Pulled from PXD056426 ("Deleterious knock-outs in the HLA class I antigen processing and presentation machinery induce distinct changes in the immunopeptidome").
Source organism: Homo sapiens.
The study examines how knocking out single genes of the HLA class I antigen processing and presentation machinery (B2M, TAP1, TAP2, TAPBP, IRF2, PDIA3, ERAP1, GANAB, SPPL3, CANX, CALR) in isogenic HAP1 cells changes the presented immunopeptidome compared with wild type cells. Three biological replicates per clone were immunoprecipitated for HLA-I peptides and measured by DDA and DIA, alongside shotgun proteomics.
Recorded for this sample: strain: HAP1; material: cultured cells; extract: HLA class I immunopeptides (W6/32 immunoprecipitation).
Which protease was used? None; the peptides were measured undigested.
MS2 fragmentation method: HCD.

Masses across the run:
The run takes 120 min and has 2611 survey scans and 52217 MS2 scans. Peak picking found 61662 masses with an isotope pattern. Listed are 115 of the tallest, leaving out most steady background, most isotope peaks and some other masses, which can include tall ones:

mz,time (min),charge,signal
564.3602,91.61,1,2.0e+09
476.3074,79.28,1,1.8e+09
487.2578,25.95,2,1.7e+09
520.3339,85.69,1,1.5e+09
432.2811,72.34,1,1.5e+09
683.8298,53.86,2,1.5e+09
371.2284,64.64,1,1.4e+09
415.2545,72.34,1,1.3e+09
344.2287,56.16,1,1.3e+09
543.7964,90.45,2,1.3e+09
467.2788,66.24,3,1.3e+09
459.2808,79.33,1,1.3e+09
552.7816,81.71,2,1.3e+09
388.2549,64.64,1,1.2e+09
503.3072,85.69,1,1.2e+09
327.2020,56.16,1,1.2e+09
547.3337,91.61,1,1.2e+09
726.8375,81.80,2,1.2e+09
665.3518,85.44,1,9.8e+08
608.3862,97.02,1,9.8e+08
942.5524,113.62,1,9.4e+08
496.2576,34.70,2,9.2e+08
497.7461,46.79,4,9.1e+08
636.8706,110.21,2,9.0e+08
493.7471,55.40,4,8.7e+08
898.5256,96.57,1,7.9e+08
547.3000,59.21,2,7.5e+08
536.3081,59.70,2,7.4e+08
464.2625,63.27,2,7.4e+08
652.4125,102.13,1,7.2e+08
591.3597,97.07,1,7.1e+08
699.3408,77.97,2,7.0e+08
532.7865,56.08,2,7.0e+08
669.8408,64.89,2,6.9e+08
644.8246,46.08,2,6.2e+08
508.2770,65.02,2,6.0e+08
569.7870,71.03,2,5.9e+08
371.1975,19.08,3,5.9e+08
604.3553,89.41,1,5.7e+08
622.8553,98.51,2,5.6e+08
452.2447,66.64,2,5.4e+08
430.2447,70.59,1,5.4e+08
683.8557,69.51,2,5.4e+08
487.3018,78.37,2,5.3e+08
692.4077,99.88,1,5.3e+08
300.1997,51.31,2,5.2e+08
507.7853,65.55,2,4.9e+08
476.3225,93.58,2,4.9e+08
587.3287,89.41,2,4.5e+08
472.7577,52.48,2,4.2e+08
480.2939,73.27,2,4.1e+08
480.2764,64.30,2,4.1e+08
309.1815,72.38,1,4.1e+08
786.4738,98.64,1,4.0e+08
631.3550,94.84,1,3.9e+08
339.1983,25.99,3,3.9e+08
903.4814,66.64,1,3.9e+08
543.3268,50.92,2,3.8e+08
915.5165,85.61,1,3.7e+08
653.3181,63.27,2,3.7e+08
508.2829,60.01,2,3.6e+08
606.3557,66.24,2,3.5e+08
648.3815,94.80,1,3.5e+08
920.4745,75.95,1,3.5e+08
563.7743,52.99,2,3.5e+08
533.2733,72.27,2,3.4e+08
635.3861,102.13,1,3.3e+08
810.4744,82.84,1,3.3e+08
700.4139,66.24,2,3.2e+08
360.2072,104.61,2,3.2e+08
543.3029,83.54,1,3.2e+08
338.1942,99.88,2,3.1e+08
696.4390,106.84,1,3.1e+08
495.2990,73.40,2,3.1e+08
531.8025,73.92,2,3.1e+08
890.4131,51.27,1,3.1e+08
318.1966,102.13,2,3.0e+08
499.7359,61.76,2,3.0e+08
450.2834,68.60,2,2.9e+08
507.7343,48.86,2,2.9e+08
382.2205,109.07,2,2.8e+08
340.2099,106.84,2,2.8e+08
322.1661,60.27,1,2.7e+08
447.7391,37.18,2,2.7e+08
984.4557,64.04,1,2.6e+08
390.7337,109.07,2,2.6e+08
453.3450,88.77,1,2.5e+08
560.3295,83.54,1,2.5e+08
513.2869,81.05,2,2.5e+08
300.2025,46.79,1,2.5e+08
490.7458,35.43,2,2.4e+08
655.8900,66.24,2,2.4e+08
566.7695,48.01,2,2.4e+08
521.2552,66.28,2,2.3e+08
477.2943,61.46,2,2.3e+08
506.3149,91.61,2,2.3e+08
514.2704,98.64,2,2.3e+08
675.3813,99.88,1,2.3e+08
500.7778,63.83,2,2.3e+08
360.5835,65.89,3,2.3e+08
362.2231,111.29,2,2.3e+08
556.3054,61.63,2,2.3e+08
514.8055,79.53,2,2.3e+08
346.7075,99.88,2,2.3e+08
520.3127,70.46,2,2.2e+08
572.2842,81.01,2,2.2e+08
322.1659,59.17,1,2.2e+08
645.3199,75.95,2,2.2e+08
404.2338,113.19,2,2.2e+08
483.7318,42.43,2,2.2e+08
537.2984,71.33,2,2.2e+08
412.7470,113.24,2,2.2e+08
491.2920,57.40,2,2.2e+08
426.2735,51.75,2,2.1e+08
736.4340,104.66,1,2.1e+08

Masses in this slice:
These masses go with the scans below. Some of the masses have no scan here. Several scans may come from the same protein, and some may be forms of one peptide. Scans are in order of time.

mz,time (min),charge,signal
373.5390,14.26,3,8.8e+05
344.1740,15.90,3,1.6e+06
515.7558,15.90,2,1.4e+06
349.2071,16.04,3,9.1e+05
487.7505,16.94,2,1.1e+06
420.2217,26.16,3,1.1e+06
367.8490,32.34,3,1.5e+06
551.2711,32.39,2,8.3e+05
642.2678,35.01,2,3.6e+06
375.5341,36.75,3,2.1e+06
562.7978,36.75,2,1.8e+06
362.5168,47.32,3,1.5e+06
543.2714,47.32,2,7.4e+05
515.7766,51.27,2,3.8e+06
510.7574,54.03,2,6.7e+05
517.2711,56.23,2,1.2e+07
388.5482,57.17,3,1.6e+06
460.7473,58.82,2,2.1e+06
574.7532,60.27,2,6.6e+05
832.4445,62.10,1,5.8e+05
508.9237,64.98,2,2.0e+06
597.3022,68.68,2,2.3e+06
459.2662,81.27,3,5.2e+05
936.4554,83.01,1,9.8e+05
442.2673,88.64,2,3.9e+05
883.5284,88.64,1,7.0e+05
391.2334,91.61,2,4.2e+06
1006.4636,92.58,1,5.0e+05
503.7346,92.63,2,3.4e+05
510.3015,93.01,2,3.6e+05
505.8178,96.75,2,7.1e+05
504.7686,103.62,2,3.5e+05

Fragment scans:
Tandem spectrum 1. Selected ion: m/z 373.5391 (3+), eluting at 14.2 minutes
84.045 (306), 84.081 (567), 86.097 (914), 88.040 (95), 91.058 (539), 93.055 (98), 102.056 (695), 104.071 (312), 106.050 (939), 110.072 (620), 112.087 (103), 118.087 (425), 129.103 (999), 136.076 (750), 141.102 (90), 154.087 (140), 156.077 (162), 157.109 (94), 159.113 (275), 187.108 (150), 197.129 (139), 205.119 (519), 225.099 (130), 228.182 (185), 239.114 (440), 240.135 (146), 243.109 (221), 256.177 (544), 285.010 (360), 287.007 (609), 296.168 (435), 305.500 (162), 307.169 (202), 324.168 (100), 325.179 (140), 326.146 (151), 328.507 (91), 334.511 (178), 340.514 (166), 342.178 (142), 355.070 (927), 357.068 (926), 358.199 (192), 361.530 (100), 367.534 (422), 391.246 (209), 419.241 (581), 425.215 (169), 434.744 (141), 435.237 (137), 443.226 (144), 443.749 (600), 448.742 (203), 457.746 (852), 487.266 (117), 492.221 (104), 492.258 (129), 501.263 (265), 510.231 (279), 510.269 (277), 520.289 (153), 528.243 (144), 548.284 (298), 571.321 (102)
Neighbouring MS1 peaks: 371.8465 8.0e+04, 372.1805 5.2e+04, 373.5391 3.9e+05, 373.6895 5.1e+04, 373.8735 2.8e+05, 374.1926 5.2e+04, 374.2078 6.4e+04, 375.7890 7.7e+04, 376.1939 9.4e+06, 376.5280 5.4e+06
Hits:
1) RVYEKTHSV (99%)
Identified fragments: 118.087 (y1), 205.119 (y2), 342.178 (y3), 443.226 (y4), 571.321 (y5), 256.177 (b2), 419.241 (b3), 548.284 (b4), 457.746 (b7 2+), 501.263 (b8 2+), 187.108 (y2-H2O), 324.168 (y3-H2O), 425.215 (y4-H2O), 448.742 (b7-H2O 2+), 492.258 (b8-H2O 2+), 228.182 (a2), 391.246 (a3), 520.289 (a4), 367.534 (p-H2O 3+), 326.146 (int(THS)), 84.045 (E-H2O immonium), 84.081 (K-NH3 immonium), 102.056 (E immonium), 110.072 (H immonium), 112.087 (R-NH3 immonium), 136.076 (Y immonium)

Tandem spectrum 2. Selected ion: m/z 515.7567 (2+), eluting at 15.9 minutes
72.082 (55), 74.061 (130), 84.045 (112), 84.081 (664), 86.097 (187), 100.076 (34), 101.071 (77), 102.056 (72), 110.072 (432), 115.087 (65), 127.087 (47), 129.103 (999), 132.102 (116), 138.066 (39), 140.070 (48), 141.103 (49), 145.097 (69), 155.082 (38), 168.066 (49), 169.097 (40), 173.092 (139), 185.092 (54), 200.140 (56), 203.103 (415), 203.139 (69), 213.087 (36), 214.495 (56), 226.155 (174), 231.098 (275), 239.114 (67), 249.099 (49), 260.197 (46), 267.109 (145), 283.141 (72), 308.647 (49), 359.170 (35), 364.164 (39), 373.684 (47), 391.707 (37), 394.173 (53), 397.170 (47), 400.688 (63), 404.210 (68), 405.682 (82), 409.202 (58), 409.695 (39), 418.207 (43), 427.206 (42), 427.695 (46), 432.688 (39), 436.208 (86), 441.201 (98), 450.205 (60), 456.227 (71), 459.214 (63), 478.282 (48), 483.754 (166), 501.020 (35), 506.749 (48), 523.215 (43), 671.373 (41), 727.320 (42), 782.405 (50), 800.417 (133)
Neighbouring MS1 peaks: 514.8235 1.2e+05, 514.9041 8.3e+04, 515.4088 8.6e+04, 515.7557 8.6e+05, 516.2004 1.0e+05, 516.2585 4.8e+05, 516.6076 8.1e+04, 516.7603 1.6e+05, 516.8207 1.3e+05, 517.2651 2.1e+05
Hits:
1) HEM(+15.99)KGQTAI (98%)
Identified fragments: 132.102 (y1), 203.139 (y2), 267.109 (b2), 727.320 (b6), 364.164 (b6 2+), 450.205 (b8 2+), 249.099 (b2-H2O), 405.682 (b7-H2O 2+), 441.201 (b8-H2O 2+), 239.114 (a2), 483.754 (p-CH4SO 2+), 506.749 (p-H2O 2+), 74.061 (T immonium), 84.045 (E-H2O immonium), 84.081 (K-NH3 immonium), 86.097 (L/I immonium), 101.071 (Q immonium), 102.056 (E immonium), 110.072 (H immonium)

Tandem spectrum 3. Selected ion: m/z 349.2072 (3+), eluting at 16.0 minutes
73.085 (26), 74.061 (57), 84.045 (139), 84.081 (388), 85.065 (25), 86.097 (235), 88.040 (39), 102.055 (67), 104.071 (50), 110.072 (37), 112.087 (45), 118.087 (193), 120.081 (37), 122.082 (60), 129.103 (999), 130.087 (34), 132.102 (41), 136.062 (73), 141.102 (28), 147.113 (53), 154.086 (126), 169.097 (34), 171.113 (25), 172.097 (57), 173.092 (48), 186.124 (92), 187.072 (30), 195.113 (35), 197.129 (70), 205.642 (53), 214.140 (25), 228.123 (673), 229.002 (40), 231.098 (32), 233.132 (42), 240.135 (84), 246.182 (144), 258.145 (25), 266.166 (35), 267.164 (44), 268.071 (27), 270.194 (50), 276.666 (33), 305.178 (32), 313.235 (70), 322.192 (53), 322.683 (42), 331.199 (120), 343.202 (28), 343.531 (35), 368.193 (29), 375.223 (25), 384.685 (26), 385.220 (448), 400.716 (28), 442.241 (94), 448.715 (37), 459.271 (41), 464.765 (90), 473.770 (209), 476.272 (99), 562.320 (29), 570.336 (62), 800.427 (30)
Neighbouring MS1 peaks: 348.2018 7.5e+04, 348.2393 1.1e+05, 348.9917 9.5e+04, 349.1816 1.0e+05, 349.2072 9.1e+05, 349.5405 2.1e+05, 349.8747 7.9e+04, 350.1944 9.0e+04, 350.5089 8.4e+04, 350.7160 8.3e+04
Hits:
1) RLDGKTEKV (99%)
Identified fragments: 118.087 (y1), 246.182 (y2), 375.223 (y3), 476.272 (y4), 331.199 (y6 2+), 270.194 (b2), 385.220 (b3), 442.241 (b4), 570.336 (b5), 800.427 (b7), 400.716 (b7 2+), 464.765 (b8 2+), 322.192 (y6-H2O 2+), 322.683 (y6-NH3 2+), 368.193 (b3-NH3), 276.666 (b5-H2O 2+), 343.202 (p-H2O 3+), 343.531 (p-NH3 3+), 74.061 (T immonium), 84.045 (E-H2O immonium), 84.081 (K-NH3 immonium), 86.097 (L/I immonium), 88.040 (D immonium), 102.055 (E immonium), 112.087 (R-NH3 immonium)

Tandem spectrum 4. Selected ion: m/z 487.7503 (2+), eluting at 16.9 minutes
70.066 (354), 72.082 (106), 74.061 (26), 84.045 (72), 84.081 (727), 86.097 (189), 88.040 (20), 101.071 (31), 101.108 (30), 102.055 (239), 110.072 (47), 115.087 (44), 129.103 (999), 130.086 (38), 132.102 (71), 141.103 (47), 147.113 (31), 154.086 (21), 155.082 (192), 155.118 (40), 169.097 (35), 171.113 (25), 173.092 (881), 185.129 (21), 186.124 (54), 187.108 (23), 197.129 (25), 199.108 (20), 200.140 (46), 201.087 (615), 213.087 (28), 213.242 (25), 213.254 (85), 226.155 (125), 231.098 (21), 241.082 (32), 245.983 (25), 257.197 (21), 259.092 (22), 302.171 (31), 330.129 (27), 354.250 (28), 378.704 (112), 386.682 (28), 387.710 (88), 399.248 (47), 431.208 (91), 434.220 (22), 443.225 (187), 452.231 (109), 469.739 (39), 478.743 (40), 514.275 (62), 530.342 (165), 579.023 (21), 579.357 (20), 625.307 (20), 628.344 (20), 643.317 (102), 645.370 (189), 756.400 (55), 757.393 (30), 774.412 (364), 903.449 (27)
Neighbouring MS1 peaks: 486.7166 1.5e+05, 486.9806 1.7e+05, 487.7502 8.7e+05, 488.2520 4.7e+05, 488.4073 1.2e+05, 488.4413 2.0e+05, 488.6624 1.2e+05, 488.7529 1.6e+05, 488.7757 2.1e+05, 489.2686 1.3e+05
Hits:
1) AEEDRKNL (70%)
2) AEEDGRGKL (20%)
The fragments do not clearly separate these candidates.
Identified fragments for the leading candidate: 132.102 (y1), 530.342 (y4), 645.370 (y5), 774.412 (y6), 387.710 (y6 2+), 903.449 (y7), 452.231 (y7 2+), 201.087 (b2), 330.129 (b3), 628.344 (y5-NH3), 756.400 (y6-H2O), 378.704 (y6-H2O 2+), 443.225 (y7-H2O 2+), 173.092 (a2), 478.743 (p-H2O 2+), 231.098 (int(EE-CO)), 241.082 (int(EE-H2O)), 259.092 (int(EE)), 399.248 (int(RKN)), 514.275 (int(DRKN)), 84.045 (E-H2O immonium), 84.081 (K-NH3 immonium), 86.097 (L/I immonium), 88.040 (D immonium), 101.108 (K immonium), 102.055 (E immonium)

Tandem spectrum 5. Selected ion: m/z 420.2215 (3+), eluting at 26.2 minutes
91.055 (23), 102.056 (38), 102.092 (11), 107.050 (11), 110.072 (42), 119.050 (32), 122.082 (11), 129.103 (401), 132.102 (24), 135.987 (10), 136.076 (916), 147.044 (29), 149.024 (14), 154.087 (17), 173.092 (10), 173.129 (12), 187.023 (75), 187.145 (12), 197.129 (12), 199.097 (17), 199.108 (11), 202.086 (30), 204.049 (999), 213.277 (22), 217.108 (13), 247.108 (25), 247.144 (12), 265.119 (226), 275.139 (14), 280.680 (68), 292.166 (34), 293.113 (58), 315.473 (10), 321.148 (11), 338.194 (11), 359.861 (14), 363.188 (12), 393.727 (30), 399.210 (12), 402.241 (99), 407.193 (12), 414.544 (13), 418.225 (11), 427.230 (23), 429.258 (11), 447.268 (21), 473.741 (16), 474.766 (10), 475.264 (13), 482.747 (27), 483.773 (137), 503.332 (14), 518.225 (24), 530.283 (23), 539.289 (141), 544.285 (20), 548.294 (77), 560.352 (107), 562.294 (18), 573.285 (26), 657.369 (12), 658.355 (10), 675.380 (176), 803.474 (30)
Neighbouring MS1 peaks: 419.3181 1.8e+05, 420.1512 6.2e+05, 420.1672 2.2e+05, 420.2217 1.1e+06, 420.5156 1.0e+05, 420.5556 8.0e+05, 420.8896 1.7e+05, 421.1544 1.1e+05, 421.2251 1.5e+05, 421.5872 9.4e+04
Hits:
1) YEYKDGSRKL (99%)
Identified fragments: 132.102 (y1), 503.332 (y4), 560.352 (y5), 280.680 (y5 2+), 675.380 (y6), 338.194 (y6 2+), 803.474 (y7), 402.241 (y7 2+), 483.773 (y8 2+), 548.294 (y9 2+), 293.113 (b2), 657.369 (y6-H2O), 658.355 (y6-NH3), 393.727 (y7-NH3 2+), 474.766 (y8-H2O 2+), 475.264 (y8-NH3 2+), 539.289 (y9-H2O 2+), 265.119 (a2), 414.544 (p-NH3 3+), 292.166 (int(YK)), 407.193 (int(YKD)), 429.258 (int(GSRK)), 102.056 (E immonium), 136.076 (Y immonium)

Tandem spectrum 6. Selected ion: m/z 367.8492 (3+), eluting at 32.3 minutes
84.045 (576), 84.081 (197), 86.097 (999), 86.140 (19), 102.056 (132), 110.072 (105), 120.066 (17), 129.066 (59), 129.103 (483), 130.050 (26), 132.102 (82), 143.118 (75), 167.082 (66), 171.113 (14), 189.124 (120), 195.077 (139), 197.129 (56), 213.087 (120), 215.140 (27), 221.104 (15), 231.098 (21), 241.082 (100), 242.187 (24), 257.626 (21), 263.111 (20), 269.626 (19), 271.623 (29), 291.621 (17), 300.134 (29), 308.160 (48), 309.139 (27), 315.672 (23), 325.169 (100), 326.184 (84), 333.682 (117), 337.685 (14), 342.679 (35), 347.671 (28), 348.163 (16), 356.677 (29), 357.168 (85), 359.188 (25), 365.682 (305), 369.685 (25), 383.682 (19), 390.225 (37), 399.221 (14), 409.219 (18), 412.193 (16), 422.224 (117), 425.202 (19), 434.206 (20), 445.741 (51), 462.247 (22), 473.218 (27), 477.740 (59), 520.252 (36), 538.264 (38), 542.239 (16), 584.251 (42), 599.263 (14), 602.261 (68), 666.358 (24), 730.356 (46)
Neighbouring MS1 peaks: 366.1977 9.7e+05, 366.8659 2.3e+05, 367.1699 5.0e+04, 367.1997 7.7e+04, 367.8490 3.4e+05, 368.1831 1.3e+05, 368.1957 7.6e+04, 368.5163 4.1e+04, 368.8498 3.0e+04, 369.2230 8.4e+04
Hits:
1) EEIKEM(+15.99)HGL (99%)
Identified fragments: 132.102 (y1), 189.124 (y2), 326.184 (y3), 473.218 (y4), 602.261 (y5), 730.356 (y6), 365.682 (y6 2+), 422.224 (y7 2+), 171.113 (y2-H2O), 409.219 (y4-CH4SO), 538.264 (y5-CH4SO), 584.251 (y5-H2O), 666.358 (y6-CH4SO), 333.682 (y6-CH4SO 2+), 356.677 (y6-H2O 2+), 357.168 (y6-NH3 2+), 390.225 (y7-CH4SO 2+), 477.740 (y8-H2O 2+), 241.082 (b2-H2O), 102.056 (a1), 231.098 (a2), 242.187 (int(IK)), 542.239 (int(KEM(+15.99)H)), 84.045 (E-H2O immonium), 84.081 (K-NH3 immonium), 86.097 (L/I immonium), 110.072 (H immonium)

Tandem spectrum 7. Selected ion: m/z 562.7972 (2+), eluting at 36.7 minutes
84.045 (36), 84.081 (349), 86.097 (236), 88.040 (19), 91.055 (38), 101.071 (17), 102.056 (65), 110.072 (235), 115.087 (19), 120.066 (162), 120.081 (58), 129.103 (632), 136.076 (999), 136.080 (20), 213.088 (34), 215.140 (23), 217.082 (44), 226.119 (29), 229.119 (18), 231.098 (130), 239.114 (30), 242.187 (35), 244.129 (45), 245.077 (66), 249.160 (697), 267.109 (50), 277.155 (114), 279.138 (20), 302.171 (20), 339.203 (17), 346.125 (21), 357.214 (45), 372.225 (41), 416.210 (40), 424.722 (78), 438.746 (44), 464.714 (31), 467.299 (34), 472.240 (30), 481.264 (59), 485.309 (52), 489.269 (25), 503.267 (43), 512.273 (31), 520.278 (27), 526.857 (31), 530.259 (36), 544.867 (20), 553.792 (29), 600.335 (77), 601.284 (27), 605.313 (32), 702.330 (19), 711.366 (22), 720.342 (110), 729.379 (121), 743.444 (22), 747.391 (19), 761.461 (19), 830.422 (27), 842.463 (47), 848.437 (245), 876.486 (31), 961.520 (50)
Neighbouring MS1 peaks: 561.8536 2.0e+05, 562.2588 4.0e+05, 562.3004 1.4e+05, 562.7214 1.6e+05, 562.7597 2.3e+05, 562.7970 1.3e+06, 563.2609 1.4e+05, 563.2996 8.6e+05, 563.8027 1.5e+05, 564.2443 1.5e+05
Hits:
1) YLKDKLDET (99%)
Identified fragments: 120.066 (y1), 605.313 (y5), 720.342 (y6), 848.437 (y7), 424.722 (y7 2+), 961.520 (y8), 481.264 (y8 2+), 277.155 (b2), 520.278 (b4), 761.461 (b6), 876.486 (b7), 438.746 (b7 2+), 503.267 (b8 2+), 102.056 (y1-H2O), 231.098 (y2-H2O), 346.125 (y3-H2O), 702.330 (y6-H2O), 830.422 (y7-H2O), 416.210 (y7-NH3 2+), 743.444 (b6-H2O), 372.225 (b6-H2O 2+), 249.160 (a2), 553.792 (p-H2O 2+), 217.082 (int(DE-CO)), 229.119 (int(LD)), 242.187 (int(LK)), 244.129 (int(KD)), 245.077 (int(DE)), 357.214 (int(LKD)), 472.240 (int(DKLD)), 485.309 (int(LKDK)), 84.045 (E-H2O immonium), 84.081 (K-NH3 immonium), 86.097 (L/I immonium), 88.040 (D immonium), 136.076 (Y immonium)

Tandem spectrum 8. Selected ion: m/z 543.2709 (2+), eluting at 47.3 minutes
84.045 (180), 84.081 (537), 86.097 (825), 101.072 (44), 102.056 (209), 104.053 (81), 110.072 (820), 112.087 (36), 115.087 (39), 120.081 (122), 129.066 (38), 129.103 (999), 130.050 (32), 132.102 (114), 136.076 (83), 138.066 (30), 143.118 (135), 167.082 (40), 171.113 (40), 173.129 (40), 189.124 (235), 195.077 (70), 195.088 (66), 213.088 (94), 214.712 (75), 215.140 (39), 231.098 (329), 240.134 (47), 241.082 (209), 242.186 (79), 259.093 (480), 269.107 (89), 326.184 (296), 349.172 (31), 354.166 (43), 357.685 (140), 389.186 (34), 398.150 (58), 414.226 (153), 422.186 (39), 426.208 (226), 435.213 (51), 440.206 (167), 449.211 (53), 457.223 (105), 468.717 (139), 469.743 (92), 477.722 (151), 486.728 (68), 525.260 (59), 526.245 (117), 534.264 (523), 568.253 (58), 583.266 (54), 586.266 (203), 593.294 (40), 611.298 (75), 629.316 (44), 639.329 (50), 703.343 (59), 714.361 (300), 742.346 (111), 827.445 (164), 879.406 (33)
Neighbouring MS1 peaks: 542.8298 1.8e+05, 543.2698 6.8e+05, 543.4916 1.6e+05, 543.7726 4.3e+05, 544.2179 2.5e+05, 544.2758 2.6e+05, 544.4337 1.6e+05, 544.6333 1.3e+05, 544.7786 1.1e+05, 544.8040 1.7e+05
Relative to scan 6, the neutral mass is about 16.00 Da lighter. The peaks in common include that scan's y1, y2 and y3. Shifted by that mass, divided by the ion's charge: that scan's y4 to 457.223, y5 to 586.266, y6 to 714.361, y6 2+ to 357.685, y7 2+ to 414.226.
Hits:
1) EEIKEMHGL (99%)
Identified fragments: 132.102 (y1), 189.124 (y2), 326.184 (y3), 457.223 (y4), 586.266 (y5), 714.361 (y6), 357.685 (y6 2+), 827.445 (y7), 414.226 (y7 2+), 259.093 (b2), 629.316 (b5), 449.211 (b7 2+), 477.722 (b8 2+), 171.113 (y2-H2O), 568.253 (y5-H2O), 349.172 (y6-NH3 2+), 469.743 (y8-H2O 2+), 241.082 (b2-H2O), 354.166 (b3-H2O), 742.346 (b6-H2O), 879.406 (b7-H2O), 440.206 (b7-H2O 2+), 468.717 (b8-H2O 2+), 102.056 (a1), 231.098 (a2), 534.264 (p-H2O 2+), 195.088 (int(HG)), 242.186 (int(IK)), 269.107 (int(MH)), 389.186 (int(KEM)), 398.150 (int(EMH)), 526.245 (int(KEMH)), 84.045 (E-H2O immonium), 84.081 (K-NH3 immonium), 86.097 (L/I immonium), 104.053 (M immonium), 110.072 (H immonium)

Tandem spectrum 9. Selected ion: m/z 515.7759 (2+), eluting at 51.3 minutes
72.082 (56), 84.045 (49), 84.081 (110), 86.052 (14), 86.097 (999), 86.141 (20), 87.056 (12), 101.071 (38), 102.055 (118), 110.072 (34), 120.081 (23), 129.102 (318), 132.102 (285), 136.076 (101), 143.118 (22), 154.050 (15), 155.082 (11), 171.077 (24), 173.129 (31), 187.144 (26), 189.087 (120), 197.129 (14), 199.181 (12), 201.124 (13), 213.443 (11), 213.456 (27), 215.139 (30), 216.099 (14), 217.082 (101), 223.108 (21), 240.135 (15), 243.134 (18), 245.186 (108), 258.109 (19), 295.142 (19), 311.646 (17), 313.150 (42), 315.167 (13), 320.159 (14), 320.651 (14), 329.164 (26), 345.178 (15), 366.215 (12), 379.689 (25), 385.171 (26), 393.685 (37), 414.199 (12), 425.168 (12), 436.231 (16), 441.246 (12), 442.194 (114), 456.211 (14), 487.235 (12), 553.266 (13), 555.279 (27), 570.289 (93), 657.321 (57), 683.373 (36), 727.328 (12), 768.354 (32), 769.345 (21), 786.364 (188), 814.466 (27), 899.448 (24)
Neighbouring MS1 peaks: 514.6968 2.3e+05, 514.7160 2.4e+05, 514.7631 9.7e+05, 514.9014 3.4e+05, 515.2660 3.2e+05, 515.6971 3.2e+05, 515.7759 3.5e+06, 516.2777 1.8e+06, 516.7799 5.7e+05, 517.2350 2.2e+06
Hits:
1) SEKPSQELL (95%)
Identified fragments: 132.102 (y1), 245.186 (y2), 814.466 (y7), 217.082 (b2), 345.178 (b3), 657.321 (b6), 329.164 (b6 2+), 786.364 (b7), 393.685 (b7 2+), 899.448 (b8), 320.159 (b6-H2O 2+), 320.651 (b6-NH3 2+), 768.354 (b7-H2O), 769.345 (b7-NH3), 385.171 (b7-NH3 2+), 189.087 (a2), 215.139 (int(EL-CO)), 216.099 (int(SQ)), 243.134 (int(EL)), 258.109 (int(QE)), 295.142 (int(PSQ-H2O)), 313.150 (int(PSQ)), 441.246 (int(KPSQ)), 442.194 (int(PSQE)), 555.279 (int(PSQEL)), 84.045 (E-H2O immonium), 84.081 (K-NH3 immonium), 86.097 (L/I immonium), 101.071 (Q immonium), 102.055 (E immonium)

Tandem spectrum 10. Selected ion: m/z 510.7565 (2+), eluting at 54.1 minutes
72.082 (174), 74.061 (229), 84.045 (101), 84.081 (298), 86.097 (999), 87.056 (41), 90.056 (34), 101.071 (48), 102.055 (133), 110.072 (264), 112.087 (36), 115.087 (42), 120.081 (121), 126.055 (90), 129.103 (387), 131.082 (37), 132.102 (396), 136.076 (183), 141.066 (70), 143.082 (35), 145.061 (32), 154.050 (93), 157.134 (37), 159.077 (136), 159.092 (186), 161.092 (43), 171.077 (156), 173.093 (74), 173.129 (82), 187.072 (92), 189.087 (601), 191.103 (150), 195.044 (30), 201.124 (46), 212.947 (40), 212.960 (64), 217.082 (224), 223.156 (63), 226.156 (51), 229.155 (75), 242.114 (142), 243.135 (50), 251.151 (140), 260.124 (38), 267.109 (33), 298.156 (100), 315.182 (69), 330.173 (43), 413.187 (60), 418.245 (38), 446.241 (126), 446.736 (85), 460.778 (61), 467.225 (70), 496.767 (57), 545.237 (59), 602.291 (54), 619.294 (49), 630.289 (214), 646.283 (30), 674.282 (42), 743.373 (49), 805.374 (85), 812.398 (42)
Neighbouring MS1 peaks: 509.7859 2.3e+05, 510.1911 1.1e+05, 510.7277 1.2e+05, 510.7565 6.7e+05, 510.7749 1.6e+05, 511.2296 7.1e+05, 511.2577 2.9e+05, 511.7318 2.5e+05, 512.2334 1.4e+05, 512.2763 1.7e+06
Hits:
1) HLSEYISTA (90%)
2) SLYHELSTA (10%)
The fragments do not clearly separate these candidates.
Identified fragments for the leading candidate: 90.056 (y1), 191.103 (y2), 251.151 (b2), 467.225 (b4), 630.289 (b5), 743.373 (b6), 173.093 (y2-H2O), 260.124 (y3-H2O), 812.398 (b7-H2O), 223.156 (a2), 602.291 (a5), 74.061 (T immonium), 84.045 (E-H2O immonium), 86.097 (L/I immonium), 102.055 (E immonium), 110.072 (H immonium), 136.076 (Y immonium)

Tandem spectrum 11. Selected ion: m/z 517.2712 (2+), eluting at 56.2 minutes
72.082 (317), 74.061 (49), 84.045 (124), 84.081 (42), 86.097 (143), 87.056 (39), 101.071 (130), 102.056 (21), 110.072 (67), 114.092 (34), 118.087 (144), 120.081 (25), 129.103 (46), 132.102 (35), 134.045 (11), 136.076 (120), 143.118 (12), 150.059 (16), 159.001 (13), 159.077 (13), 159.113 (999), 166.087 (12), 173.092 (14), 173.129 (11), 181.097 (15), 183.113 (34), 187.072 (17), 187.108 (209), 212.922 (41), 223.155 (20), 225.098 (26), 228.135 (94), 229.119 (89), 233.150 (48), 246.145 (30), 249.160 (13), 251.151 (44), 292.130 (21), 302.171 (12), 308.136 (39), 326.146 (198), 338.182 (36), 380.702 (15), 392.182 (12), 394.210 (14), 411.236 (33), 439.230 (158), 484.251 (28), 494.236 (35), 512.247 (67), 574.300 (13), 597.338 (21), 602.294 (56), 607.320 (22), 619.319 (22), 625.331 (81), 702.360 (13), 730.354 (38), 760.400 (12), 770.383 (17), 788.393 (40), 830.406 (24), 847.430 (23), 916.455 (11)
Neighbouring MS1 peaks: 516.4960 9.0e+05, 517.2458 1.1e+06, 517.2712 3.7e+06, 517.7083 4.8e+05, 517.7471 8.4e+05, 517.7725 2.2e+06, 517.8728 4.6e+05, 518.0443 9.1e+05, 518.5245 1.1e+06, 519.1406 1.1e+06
Hits:
1) SVTSHIYQV (98%)
Identified fragments: 118.087 (y1), 246.145 (y2), 847.430 (y7), 187.108 (b2), 512.247 (b5), 625.331 (b6), 788.393 (b7), 916.455 (b8), 228.135 (y2-H2O), 229.119 (y2-NH3), 392.182 (y3-NH3), 830.406 (y7-NH3), 494.236 (b5-H2O), 607.320 (b6-H2O), 770.383 (b7-H2O), 159.113 (a2), 484.251 (a5), 597.338 (a6), 760.400 (a7), 223.155 (int(HI-CO)), 225.098 (int(SH)), 251.151 (int(HI)), 292.130 (int(YQ)), 308.136 (int(TSH-H2O)), 326.146 (int(TSH)), 338.182 (int(SHI)), 439.230 (int(TSHI)), 72.082 (V immonium), 74.061 (T immonium), 84.045 (Q-NH3 immonium), 86.097 (L/I immonium), 101.071 (Q immonium), 110.072 (H immonium), 136.076 (Y immonium)

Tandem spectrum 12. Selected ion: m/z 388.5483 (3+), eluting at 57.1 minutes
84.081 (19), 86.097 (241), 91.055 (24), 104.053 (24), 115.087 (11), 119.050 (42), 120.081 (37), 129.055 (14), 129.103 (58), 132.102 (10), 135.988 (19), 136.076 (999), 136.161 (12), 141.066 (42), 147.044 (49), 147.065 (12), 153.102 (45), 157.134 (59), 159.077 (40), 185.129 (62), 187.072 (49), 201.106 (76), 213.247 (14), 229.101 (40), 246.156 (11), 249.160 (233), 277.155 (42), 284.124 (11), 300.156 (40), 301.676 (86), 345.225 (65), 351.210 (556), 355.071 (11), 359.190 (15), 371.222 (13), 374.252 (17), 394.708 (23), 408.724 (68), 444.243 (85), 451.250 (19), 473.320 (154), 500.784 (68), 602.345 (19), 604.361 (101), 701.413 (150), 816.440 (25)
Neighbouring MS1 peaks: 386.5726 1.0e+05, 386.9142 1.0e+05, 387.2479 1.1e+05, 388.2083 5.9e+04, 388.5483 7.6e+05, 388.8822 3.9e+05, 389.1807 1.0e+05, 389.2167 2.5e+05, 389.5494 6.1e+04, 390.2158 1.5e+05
Hits:
1) YLADPMKARV (99%)
Identified fragments: 345.225 (y3), 473.320 (y4), 604.361 (y5), 701.413 (y6), 351.210 (y6 2+), 816.440 (y7), 408.724 (y7 2+), 444.243 (y8 2+), 500.784 (y9 2+), 277.155 (b2), 249.160 (a2), 157.134 (int(LA-CO)), 159.077 (int(AD-CO)), 185.129 (int(LA)), 187.072 (int(AD)), 201.106 (int(PM-CO)), 229.101 (int(PM)), 284.124 (int(ADP)), 300.156 (int(LAD)), 84.081 (K-NH3 immonium), 86.097 (L/I immonium), 104.053 (M immonium), 136.076 (Y immonium)

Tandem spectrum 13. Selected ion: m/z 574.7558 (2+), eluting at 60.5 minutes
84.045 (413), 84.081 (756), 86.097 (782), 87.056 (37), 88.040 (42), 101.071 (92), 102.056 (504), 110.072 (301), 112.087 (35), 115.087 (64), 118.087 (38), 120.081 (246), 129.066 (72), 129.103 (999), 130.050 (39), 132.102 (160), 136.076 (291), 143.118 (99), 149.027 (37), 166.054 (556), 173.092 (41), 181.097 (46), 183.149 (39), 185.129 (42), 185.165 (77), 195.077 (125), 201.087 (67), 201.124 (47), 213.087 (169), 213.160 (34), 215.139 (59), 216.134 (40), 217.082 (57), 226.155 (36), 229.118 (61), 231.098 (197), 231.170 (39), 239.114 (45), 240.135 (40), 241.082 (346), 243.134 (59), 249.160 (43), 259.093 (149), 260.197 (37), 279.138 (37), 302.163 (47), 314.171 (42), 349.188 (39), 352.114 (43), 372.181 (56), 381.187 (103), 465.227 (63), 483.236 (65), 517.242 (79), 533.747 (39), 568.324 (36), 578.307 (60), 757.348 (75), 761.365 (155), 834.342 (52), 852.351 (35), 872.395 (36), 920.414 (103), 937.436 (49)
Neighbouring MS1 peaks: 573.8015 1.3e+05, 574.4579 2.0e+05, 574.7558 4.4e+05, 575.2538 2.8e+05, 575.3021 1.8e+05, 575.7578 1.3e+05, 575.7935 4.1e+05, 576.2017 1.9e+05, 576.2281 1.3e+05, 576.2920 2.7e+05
Hits:
1) EEEPFHTIM(+15.99) (95%)
Identified fragments: 166.054 (y1), 279.138 (y2), 517.242 (y4), 761.365 (y6), 381.187 (y6 2+), 259.093 (b2), 215.139 (y2-CH4SO), 349.188 (y6-CH4SO 2+), 372.181 (y6-H2O 2+), 872.395 (y7-H2O), 241.082 (b2-H2O), 852.351 (b7-H2O), 102.056 (a1), 231.098 (a2), 239.114 (int(HT)), 483.236 (int(PFHT)), 84.045 (E-H2O immonium), 86.097 (L/I immonium), 110.072 (H immonium), 120.081 (F immonium)

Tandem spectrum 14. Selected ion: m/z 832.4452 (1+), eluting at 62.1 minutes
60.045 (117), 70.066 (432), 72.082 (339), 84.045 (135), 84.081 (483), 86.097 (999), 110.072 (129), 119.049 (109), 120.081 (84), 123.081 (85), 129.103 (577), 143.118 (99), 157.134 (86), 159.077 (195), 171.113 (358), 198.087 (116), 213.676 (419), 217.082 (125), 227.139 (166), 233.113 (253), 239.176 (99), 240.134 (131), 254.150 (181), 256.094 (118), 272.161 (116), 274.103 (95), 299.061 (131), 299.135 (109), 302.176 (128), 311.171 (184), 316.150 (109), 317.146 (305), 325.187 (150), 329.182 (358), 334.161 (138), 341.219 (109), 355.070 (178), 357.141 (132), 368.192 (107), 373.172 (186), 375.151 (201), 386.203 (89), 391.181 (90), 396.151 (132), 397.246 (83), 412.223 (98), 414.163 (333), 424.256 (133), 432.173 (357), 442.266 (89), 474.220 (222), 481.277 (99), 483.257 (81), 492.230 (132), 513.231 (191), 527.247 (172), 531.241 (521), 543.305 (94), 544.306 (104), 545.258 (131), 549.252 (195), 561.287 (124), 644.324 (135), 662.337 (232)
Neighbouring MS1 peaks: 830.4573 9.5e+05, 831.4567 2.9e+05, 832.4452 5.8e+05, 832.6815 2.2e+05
Hits:
1) VAIGTGTDV (99%)
Identified fragments: 233.113 (y2), 334.161 (y3), 391.181 (y4), 492.230 (y5), 549.252 (y6), 662.337 (y7), 171.113 (b2), 341.219 (b4), 442.266 (b5), 316.150 (y3-H2O), 373.172 (y4-H2O), 474.220 (y5-H2O), 531.241 (y6-H2O), 644.324 (y7-H2O), 424.256 (b5-H2O), 481.277 (b6-H2O), 143.118 (a2), 254.150 (int(IGT-H2O)), 256.094 (int(GTD-H2O)), 272.161 (int(IGT)), 274.103 (int(GTD)), 317.146 (int(GTGT)), 329.182 (int(IGTG)), 375.151 (int(TGTD)), 72.082 (V immonium), 86.097 (L/I immonium)

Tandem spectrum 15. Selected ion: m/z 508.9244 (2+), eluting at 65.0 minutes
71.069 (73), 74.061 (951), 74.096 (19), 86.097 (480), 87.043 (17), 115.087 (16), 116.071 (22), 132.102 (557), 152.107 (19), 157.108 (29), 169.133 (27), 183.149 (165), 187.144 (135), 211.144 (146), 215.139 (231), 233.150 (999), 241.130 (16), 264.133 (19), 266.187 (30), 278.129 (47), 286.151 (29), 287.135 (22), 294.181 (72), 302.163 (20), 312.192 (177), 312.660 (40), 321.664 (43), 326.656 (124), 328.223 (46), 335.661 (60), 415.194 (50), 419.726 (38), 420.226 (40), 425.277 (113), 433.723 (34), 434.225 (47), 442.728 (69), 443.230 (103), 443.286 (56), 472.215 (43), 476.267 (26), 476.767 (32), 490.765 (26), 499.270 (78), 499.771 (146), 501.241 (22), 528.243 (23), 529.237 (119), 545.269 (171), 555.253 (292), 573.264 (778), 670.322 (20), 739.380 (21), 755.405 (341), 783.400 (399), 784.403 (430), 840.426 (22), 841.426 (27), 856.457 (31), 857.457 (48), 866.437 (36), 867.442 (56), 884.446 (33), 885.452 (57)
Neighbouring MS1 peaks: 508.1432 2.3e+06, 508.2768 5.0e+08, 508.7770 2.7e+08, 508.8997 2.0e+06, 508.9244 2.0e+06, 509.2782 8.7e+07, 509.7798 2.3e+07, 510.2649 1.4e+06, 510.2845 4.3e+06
Hits: no reliable match
Seems to contain ions of: REEGTPLTL, charge 2, m/z 508.28; its peaks: 132.102 (y1), 233.150 (y2), 286.151 (b2), 415.194 (b3), 443.286 (y4), 472.215 (b4), 573.264 (b5), 783.400 (b7), 884.446 (b8)

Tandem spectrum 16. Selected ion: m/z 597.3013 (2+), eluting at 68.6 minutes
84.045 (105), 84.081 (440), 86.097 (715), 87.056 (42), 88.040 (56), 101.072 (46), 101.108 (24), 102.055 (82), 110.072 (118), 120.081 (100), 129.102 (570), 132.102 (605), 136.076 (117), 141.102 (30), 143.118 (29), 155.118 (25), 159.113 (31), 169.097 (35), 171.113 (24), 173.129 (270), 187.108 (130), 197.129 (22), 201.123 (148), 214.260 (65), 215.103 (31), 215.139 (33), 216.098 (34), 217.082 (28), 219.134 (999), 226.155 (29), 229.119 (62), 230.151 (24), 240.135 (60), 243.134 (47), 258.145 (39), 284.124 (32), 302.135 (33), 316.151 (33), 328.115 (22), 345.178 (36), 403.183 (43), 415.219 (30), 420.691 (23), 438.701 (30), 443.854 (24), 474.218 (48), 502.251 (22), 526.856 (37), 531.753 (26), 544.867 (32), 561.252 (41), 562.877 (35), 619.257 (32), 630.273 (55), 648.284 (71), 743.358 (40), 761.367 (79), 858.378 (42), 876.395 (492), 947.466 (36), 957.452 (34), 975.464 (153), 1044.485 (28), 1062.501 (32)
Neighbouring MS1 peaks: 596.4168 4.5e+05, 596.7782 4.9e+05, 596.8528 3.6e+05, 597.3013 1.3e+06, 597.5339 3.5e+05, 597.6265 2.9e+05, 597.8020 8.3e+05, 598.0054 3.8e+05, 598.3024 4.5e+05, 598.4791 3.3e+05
Hits:
1) KESESSLDVSL (99%)
Identified fragments: 132.102 (y1), 219.134 (y2), 258.145 (b2), 345.178 (b3), 474.218 (b4), 561.252 (b5), 648.284 (b6), 761.367 (b7), 876.395 (b8), 438.701 (b8 2+), 975.464 (b9), 1062.501 (b10), 531.753 (b10 2+), 201.123 (y2-H2O), 415.219 (y4-H2O), 240.135 (b2-H2O), 630.273 (b6-H2O), 743.358 (b7-H2O), 858.378 (b8-H2O), 957.452 (b9-H2O), 1044.485 (b10-H2O), 101.108 (a1), 230.151 (a2), 947.466 (a9), 159.113 (int(VS-CO)), 169.097 (int(VS-H2O)), 187.108 (int(VS)), 215.103 (int(DV)), 217.082 (int(ES)), 229.119 (int(LD)), 284.124 (int(DVS-H2O)), 302.135 (int(DVS)), 316.151 (int(SLD)), 403.183 (int(SSLD)), 84.045 (E-H2O immonium), 84.081 (K-NH3 immonium), 86.097 (L/I immonium), 88.040 (D immonium), 102.055 (E immonium)

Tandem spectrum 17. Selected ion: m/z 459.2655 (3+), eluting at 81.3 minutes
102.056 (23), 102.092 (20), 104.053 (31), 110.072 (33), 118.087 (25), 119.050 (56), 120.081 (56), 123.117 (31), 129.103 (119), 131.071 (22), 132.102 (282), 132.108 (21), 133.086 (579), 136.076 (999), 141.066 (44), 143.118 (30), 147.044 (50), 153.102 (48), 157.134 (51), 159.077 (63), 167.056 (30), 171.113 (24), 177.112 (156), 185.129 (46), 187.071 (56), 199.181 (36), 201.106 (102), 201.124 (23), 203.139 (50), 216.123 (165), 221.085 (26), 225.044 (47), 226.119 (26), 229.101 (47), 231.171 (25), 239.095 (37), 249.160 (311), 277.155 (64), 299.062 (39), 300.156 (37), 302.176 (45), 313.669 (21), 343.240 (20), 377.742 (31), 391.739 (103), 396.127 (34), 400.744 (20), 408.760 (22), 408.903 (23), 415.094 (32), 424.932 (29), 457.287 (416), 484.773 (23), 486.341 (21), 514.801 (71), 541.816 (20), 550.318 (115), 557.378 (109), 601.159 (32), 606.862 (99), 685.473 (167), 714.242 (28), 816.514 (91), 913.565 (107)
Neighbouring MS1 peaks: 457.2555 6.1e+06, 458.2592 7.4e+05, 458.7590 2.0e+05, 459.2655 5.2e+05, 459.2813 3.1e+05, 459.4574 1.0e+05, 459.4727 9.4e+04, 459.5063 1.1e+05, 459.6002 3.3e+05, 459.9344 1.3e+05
Against scan 12, the neutral mass is about 212.15 Da heavier. Shared peaks include that scan's b2. Shifted by that mass, divided by the ion's charge: scan 12's y3 to 557.378 (y5 here), y4 to 685.473 (y6 here), y5 to 816.514 (y7 here), y6 to 913.565 (y8 here), y6 2+ to 457.287 (y8 2+ here).
Hits:
1) YLADPMKARVVL (99%)
Identified fragments: 132.102 (y1), 231.171 (y2), 486.341 (y4), 557.378 (y5), 685.473 (y6), 343.240 (y6 2+), 816.514 (y7), 408.760 (y7 2+), 913.565 (y8), 457.287 (y8 2+), 514.801 (y9 2+), 550.318 (y10 2+), 606.862 (y11 2+), 277.155 (b2), 249.160 (a2), 157.134 (int(LA-CO)), 159.077 (int(AD-CO)), 185.129 (int(LA)), 187.071 (int(AD)), 201.106 (int(PM-CO)), 229.101 (int(PM)), 300.156 (int(LAD)), 104.053 (M immonium), 136.076 (Y immonium)

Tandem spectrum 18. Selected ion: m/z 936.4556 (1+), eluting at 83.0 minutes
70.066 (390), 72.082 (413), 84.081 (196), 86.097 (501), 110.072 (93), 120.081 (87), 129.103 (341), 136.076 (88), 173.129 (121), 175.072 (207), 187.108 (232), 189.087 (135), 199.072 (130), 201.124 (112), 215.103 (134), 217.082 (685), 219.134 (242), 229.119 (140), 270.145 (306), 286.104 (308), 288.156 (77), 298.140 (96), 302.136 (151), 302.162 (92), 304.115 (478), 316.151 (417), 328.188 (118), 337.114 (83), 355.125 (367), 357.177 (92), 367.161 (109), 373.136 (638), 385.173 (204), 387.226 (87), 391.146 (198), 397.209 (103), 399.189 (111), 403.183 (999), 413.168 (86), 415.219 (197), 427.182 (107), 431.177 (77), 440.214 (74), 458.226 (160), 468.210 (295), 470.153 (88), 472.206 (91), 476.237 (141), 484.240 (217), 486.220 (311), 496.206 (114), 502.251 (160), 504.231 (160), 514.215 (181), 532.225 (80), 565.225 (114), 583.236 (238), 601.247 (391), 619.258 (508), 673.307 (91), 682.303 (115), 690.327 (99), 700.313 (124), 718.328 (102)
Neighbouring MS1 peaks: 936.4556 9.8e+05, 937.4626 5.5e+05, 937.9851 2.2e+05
Relative to scan 16, this peptide measures about 257.14 Da lighter. Recurring here: that scan's y2. Shifted by that mass: scan 16's b4 to 217.082 (b2 here), b5 to 304.115 (b3 here), b6 to 391.146 (b4 here), b7 to 504.231 (b5 here), b8 to 619.258 (b6 here).
Hits:
1) SESSLDVSL (99%)
Identified fragments: 219.134 (y2), 217.082 (b2), 304.115 (b3), 391.146 (b4), 504.231 (b5), 619.258 (b6), 718.328 (b7), 201.124 (y2-H2O), 415.219 (y4-H2O), 373.136 (b4-H2O), 486.220 (b5-H2O), 601.247 (b6-H2O), 700.313 (b7-H2O), 189.087 (a2), 476.237 (a5), 690.327 (a7), 270.145 (int(SSL-H2O)), 288.156 (int(SSL)), 298.140 (int(SLD-H2O)), 302.136 (int(DVS)), 316.151 (int(SLD)), 328.188 (int(LDV)), 403.183 (int(SSLD)), 72.082 (V immonium), 86.097 (L/I immonium)

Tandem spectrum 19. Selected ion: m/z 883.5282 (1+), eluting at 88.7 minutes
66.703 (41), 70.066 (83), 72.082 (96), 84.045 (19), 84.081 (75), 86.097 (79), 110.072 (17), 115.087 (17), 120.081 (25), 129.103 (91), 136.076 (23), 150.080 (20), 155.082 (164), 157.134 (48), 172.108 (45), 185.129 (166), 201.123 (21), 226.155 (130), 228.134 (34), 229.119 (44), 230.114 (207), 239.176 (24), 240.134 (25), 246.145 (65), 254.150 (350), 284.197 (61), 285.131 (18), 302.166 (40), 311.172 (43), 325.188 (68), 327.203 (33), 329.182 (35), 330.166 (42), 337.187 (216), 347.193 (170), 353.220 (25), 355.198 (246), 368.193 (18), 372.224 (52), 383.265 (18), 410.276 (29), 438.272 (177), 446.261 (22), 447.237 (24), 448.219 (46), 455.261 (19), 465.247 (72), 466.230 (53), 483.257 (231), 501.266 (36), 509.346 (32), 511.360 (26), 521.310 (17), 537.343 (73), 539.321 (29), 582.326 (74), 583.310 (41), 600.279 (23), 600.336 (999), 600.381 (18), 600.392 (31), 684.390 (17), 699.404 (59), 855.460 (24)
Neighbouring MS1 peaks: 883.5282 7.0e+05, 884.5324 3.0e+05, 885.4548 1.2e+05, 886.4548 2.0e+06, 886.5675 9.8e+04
Hits:
1) ALVPGVTQV (99%)
Identified fragments: 246.145 (y2), 347.193 (y3), 446.261 (y4), 600.336 (y6), 699.404 (y7), 185.129 (b2), 284.197 (b3), 438.272 (b5), 537.343 (b6), 228.134 (y2-H2O), 329.182 (y3-H2O), 582.326 (y6-H2O), 583.310 (y6-NH3), 157.134 (a2), 410.276 (a5), 509.346 (a6), 155.082 (int(PG)), 201.123 (int(VT)), 230.114 (int(TQ)), 254.150 (int(VPG)), 353.220 (int(VPGV)), 355.198 (int(PGVT)), 483.257 (int(PGVTQ)), 70.066 (P immonium), 72.082 (V immonium), 84.045 (Q-NH3 immonium), 86.097 (L/I immonium)

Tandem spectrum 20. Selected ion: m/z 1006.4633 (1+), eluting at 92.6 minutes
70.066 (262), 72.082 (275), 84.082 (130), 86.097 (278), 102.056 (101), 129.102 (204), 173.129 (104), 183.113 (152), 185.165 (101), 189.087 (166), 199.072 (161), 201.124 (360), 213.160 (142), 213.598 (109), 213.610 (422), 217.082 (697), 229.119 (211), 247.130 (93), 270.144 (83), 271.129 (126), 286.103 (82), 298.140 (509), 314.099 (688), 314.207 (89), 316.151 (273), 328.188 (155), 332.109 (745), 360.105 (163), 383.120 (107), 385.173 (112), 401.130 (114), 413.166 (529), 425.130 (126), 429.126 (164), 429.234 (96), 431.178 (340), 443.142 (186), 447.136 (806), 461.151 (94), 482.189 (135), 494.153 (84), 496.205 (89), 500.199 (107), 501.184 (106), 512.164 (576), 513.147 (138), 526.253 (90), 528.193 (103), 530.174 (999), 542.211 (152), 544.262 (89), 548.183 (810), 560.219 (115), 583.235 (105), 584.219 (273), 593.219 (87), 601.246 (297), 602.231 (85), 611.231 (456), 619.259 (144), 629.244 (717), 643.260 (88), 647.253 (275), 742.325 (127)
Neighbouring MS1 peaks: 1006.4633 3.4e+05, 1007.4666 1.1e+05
Hits:
1) SEDDTVLDL (99%)
Identified fragments: 247.130 (y2), 217.082 (b2), 332.109 (b3), 447.136 (b4), 548.183 (b5), 647.253 (b6), 229.119 (y2-H2O), 429.126 (b4-H2O), 530.174 (b5-H2O), 629.244 (b6-H2O), 742.325 (b7-H2O), 189.087 (a2), 619.259 (a6), 298.140 (int(DTV-H2O)), 314.207 (int(TVL)), 316.151 (int(DTV)), 328.188 (int(VLD)), 360.105 (int(EDD)), 429.234 (int(DTVL)), 431.178 (int(DDTV)), 461.151 (int(EDDT)), 72.082 (V immonium), 86.097 (L/I immonium), 102.056 (E immonium)

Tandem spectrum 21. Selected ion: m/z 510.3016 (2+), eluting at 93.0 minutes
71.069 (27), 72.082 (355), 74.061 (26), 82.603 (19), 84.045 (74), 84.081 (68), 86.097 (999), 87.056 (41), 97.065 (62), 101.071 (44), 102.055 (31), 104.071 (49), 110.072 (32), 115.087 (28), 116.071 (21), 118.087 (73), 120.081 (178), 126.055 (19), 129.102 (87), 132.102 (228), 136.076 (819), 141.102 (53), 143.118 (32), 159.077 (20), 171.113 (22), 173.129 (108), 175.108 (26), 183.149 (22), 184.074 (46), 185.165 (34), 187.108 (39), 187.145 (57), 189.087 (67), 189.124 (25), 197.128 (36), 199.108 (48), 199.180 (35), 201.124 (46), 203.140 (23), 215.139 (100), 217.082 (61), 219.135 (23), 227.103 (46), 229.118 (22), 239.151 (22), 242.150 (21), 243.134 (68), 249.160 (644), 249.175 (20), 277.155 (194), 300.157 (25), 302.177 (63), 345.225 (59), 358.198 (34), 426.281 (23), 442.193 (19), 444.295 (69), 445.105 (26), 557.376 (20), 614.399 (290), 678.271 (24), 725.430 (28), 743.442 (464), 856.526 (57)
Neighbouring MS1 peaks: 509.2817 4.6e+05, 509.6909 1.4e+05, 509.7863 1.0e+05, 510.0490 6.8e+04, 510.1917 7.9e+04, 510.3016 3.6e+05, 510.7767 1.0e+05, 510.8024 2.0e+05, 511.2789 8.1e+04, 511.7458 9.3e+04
Hits:
1) YLEGLVRGL (99%)
Identified fragments: 132.102 (y1), 189.124 (y2), 345.225 (y3), 444.295 (y4), 557.376 (y5), 614.399 (y6), 743.442 (y7), 856.526 (y8), 277.155 (b2), 171.113 (y2-H2O), 426.281 (y4-H2O), 725.430 (y7-H2O), 249.160 (a2), 215.139 (int(LE-CO)), 243.134 (int(LE)), 300.157 (int(LEG)), 72.082 (V immonium), 84.045 (E-H2O immonium), 86.097 (L/I immonium), 102.055 (E immonium), 136.076 (Y immonium)

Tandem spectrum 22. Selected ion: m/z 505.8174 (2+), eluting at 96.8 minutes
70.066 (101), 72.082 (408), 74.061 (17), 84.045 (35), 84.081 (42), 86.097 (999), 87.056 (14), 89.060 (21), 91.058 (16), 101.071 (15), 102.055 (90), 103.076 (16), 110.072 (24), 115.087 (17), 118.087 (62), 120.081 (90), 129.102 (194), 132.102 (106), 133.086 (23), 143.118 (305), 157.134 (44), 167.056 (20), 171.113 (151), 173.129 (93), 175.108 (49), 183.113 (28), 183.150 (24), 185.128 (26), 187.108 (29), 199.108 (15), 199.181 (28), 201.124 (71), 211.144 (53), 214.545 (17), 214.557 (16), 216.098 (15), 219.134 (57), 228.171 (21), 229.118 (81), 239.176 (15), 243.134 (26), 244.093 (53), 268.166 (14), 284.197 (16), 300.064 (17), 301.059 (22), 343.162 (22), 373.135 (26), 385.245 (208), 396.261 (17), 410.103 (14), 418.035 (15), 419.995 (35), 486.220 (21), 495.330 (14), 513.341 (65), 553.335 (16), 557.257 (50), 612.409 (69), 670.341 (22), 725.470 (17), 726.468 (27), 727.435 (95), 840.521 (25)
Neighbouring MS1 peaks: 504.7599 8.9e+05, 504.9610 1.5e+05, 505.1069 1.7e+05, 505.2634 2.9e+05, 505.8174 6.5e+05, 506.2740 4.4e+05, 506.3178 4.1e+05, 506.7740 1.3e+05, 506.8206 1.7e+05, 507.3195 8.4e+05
Hits:
1) GLIDVKPLGV (99%)
Identified fragments: 118.087 (y1), 175.108 (y2), 385.245 (y4), 513.341 (y5), 612.409 (y6), 727.435 (y7), 840.521 (y8), 171.113 (b2), 284.197 (b3), 143.118 (a2), 183.150 (int(PL-CO)), 201.124 (int(ID-CO)), 211.144 (int(PL)), 228.171 (int(VK)), 229.118 (int(ID)), 268.166 (int(PLG)), 396.261 (int(KPLG)), 70.066 (P immonium), 72.082 (V immonium), 84.081 (K-NH3 immonium), 86.097 (L/I immonium)

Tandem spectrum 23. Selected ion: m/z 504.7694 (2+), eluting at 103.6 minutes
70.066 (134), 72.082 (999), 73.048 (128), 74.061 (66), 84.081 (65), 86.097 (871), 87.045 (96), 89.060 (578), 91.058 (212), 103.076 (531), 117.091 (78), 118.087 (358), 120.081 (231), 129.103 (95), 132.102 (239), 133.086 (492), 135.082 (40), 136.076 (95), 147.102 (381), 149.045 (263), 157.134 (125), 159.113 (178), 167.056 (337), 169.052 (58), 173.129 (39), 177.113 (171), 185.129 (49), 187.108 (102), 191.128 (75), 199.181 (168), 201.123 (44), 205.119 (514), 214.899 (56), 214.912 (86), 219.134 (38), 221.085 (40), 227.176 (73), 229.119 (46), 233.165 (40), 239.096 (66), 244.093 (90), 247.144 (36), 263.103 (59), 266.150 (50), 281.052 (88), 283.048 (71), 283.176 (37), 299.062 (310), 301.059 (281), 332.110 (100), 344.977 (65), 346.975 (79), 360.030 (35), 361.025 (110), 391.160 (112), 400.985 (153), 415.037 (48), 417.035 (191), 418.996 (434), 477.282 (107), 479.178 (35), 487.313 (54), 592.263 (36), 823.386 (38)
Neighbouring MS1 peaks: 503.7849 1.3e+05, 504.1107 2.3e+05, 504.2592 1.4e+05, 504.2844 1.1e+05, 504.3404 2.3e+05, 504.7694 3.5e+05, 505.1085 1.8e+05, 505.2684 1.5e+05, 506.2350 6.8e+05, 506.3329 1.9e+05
Hits: no confident match

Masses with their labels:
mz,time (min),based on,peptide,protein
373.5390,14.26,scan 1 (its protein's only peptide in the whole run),RVYEKTHSV,MTMR8 (rests on one peptide)
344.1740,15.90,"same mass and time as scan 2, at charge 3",HEM(+15.99)KGQTAI,ATP7B
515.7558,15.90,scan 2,HEM(+15.99)KGQTAI,ATP7B
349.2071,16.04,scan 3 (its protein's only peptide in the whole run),RLDGKTEKV,ADAMTS9 (rests on one peptide)
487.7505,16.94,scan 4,AEEDRKNL (uncertain),-
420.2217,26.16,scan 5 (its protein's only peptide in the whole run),YEYKDGSRKL,PSMF1 (rests on one peptide)
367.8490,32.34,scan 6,EEIKEM(+15.99)HGL,BOLA3
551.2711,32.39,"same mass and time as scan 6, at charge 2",EEIKEM(+15.99)HGL,BOLA3
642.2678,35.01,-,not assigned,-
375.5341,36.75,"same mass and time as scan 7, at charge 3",YLKDKLDET,TOP2A
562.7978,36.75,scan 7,YLKDKLDET,TOP2A
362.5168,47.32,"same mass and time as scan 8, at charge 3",EEIKEMHGL,BOLA3
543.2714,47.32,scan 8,EEIKEMHGL,BOLA3
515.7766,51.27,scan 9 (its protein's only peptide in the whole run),SEKPSQELL,AKAP9 (rests on one peptide)
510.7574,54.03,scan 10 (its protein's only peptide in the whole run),HLSEYISTA,RUNDC3B (rests on one peptide)
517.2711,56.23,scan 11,SVTSHIYQV,KDM4B
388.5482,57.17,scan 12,YLADPMKARV,SRP9
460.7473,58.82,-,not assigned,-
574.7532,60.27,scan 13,EEEPFHTIM(+15.99),NCAPD2
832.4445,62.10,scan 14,VAIGTGTDV,ATP7B
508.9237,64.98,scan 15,not assigned,-
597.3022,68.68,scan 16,KESESSLDVSL,CPAP
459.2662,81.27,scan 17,YLADPMKARVVL,SRP9
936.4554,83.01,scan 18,SESSLDVSL,CPAP
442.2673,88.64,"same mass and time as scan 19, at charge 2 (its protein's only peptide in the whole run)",ALVPGVTQV,METTL17 (rests on one peptide)
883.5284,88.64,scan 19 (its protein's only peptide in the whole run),ALVPGVTQV,METTL17 (rests on one peptide)
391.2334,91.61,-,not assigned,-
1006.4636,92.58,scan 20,SEDDTVLDL,UBLCP1
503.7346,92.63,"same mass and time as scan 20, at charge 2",SEDDTVLDL,UBLCP1
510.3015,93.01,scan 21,YLEGLVRGL,ATP6V0D1
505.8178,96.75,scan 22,GLIDVKPLGV,UBLCP1
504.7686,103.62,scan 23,not assigned,-

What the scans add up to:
- Scans 2 and 14: 2 peptides of Copper-transporting ATPase 2 (ATP7B, P35670). These scans cover residues 1172-1180 and 1282-1290 of its 1465 residues.
- Scans 12 and 17: 2 peptides of Signal recognition particle 9 kDa protein (SRP9, P49458). These scans cover residues 18-29 of its 86 residues.
- Scans 16 and 18: 2 peptides of Centrosomal P4.1-associated protein (CPAP, Q9HC77). These scans cover residues 547-557 of its 1338 residues.
- Scans 20 and 22: 2 peptides of Ubiquitin-like domain-containing CTD phosphatase 1 (UBLCP1, Q8WVY7). These scans cover residues 20-28 and 225-234 of its 318 residues.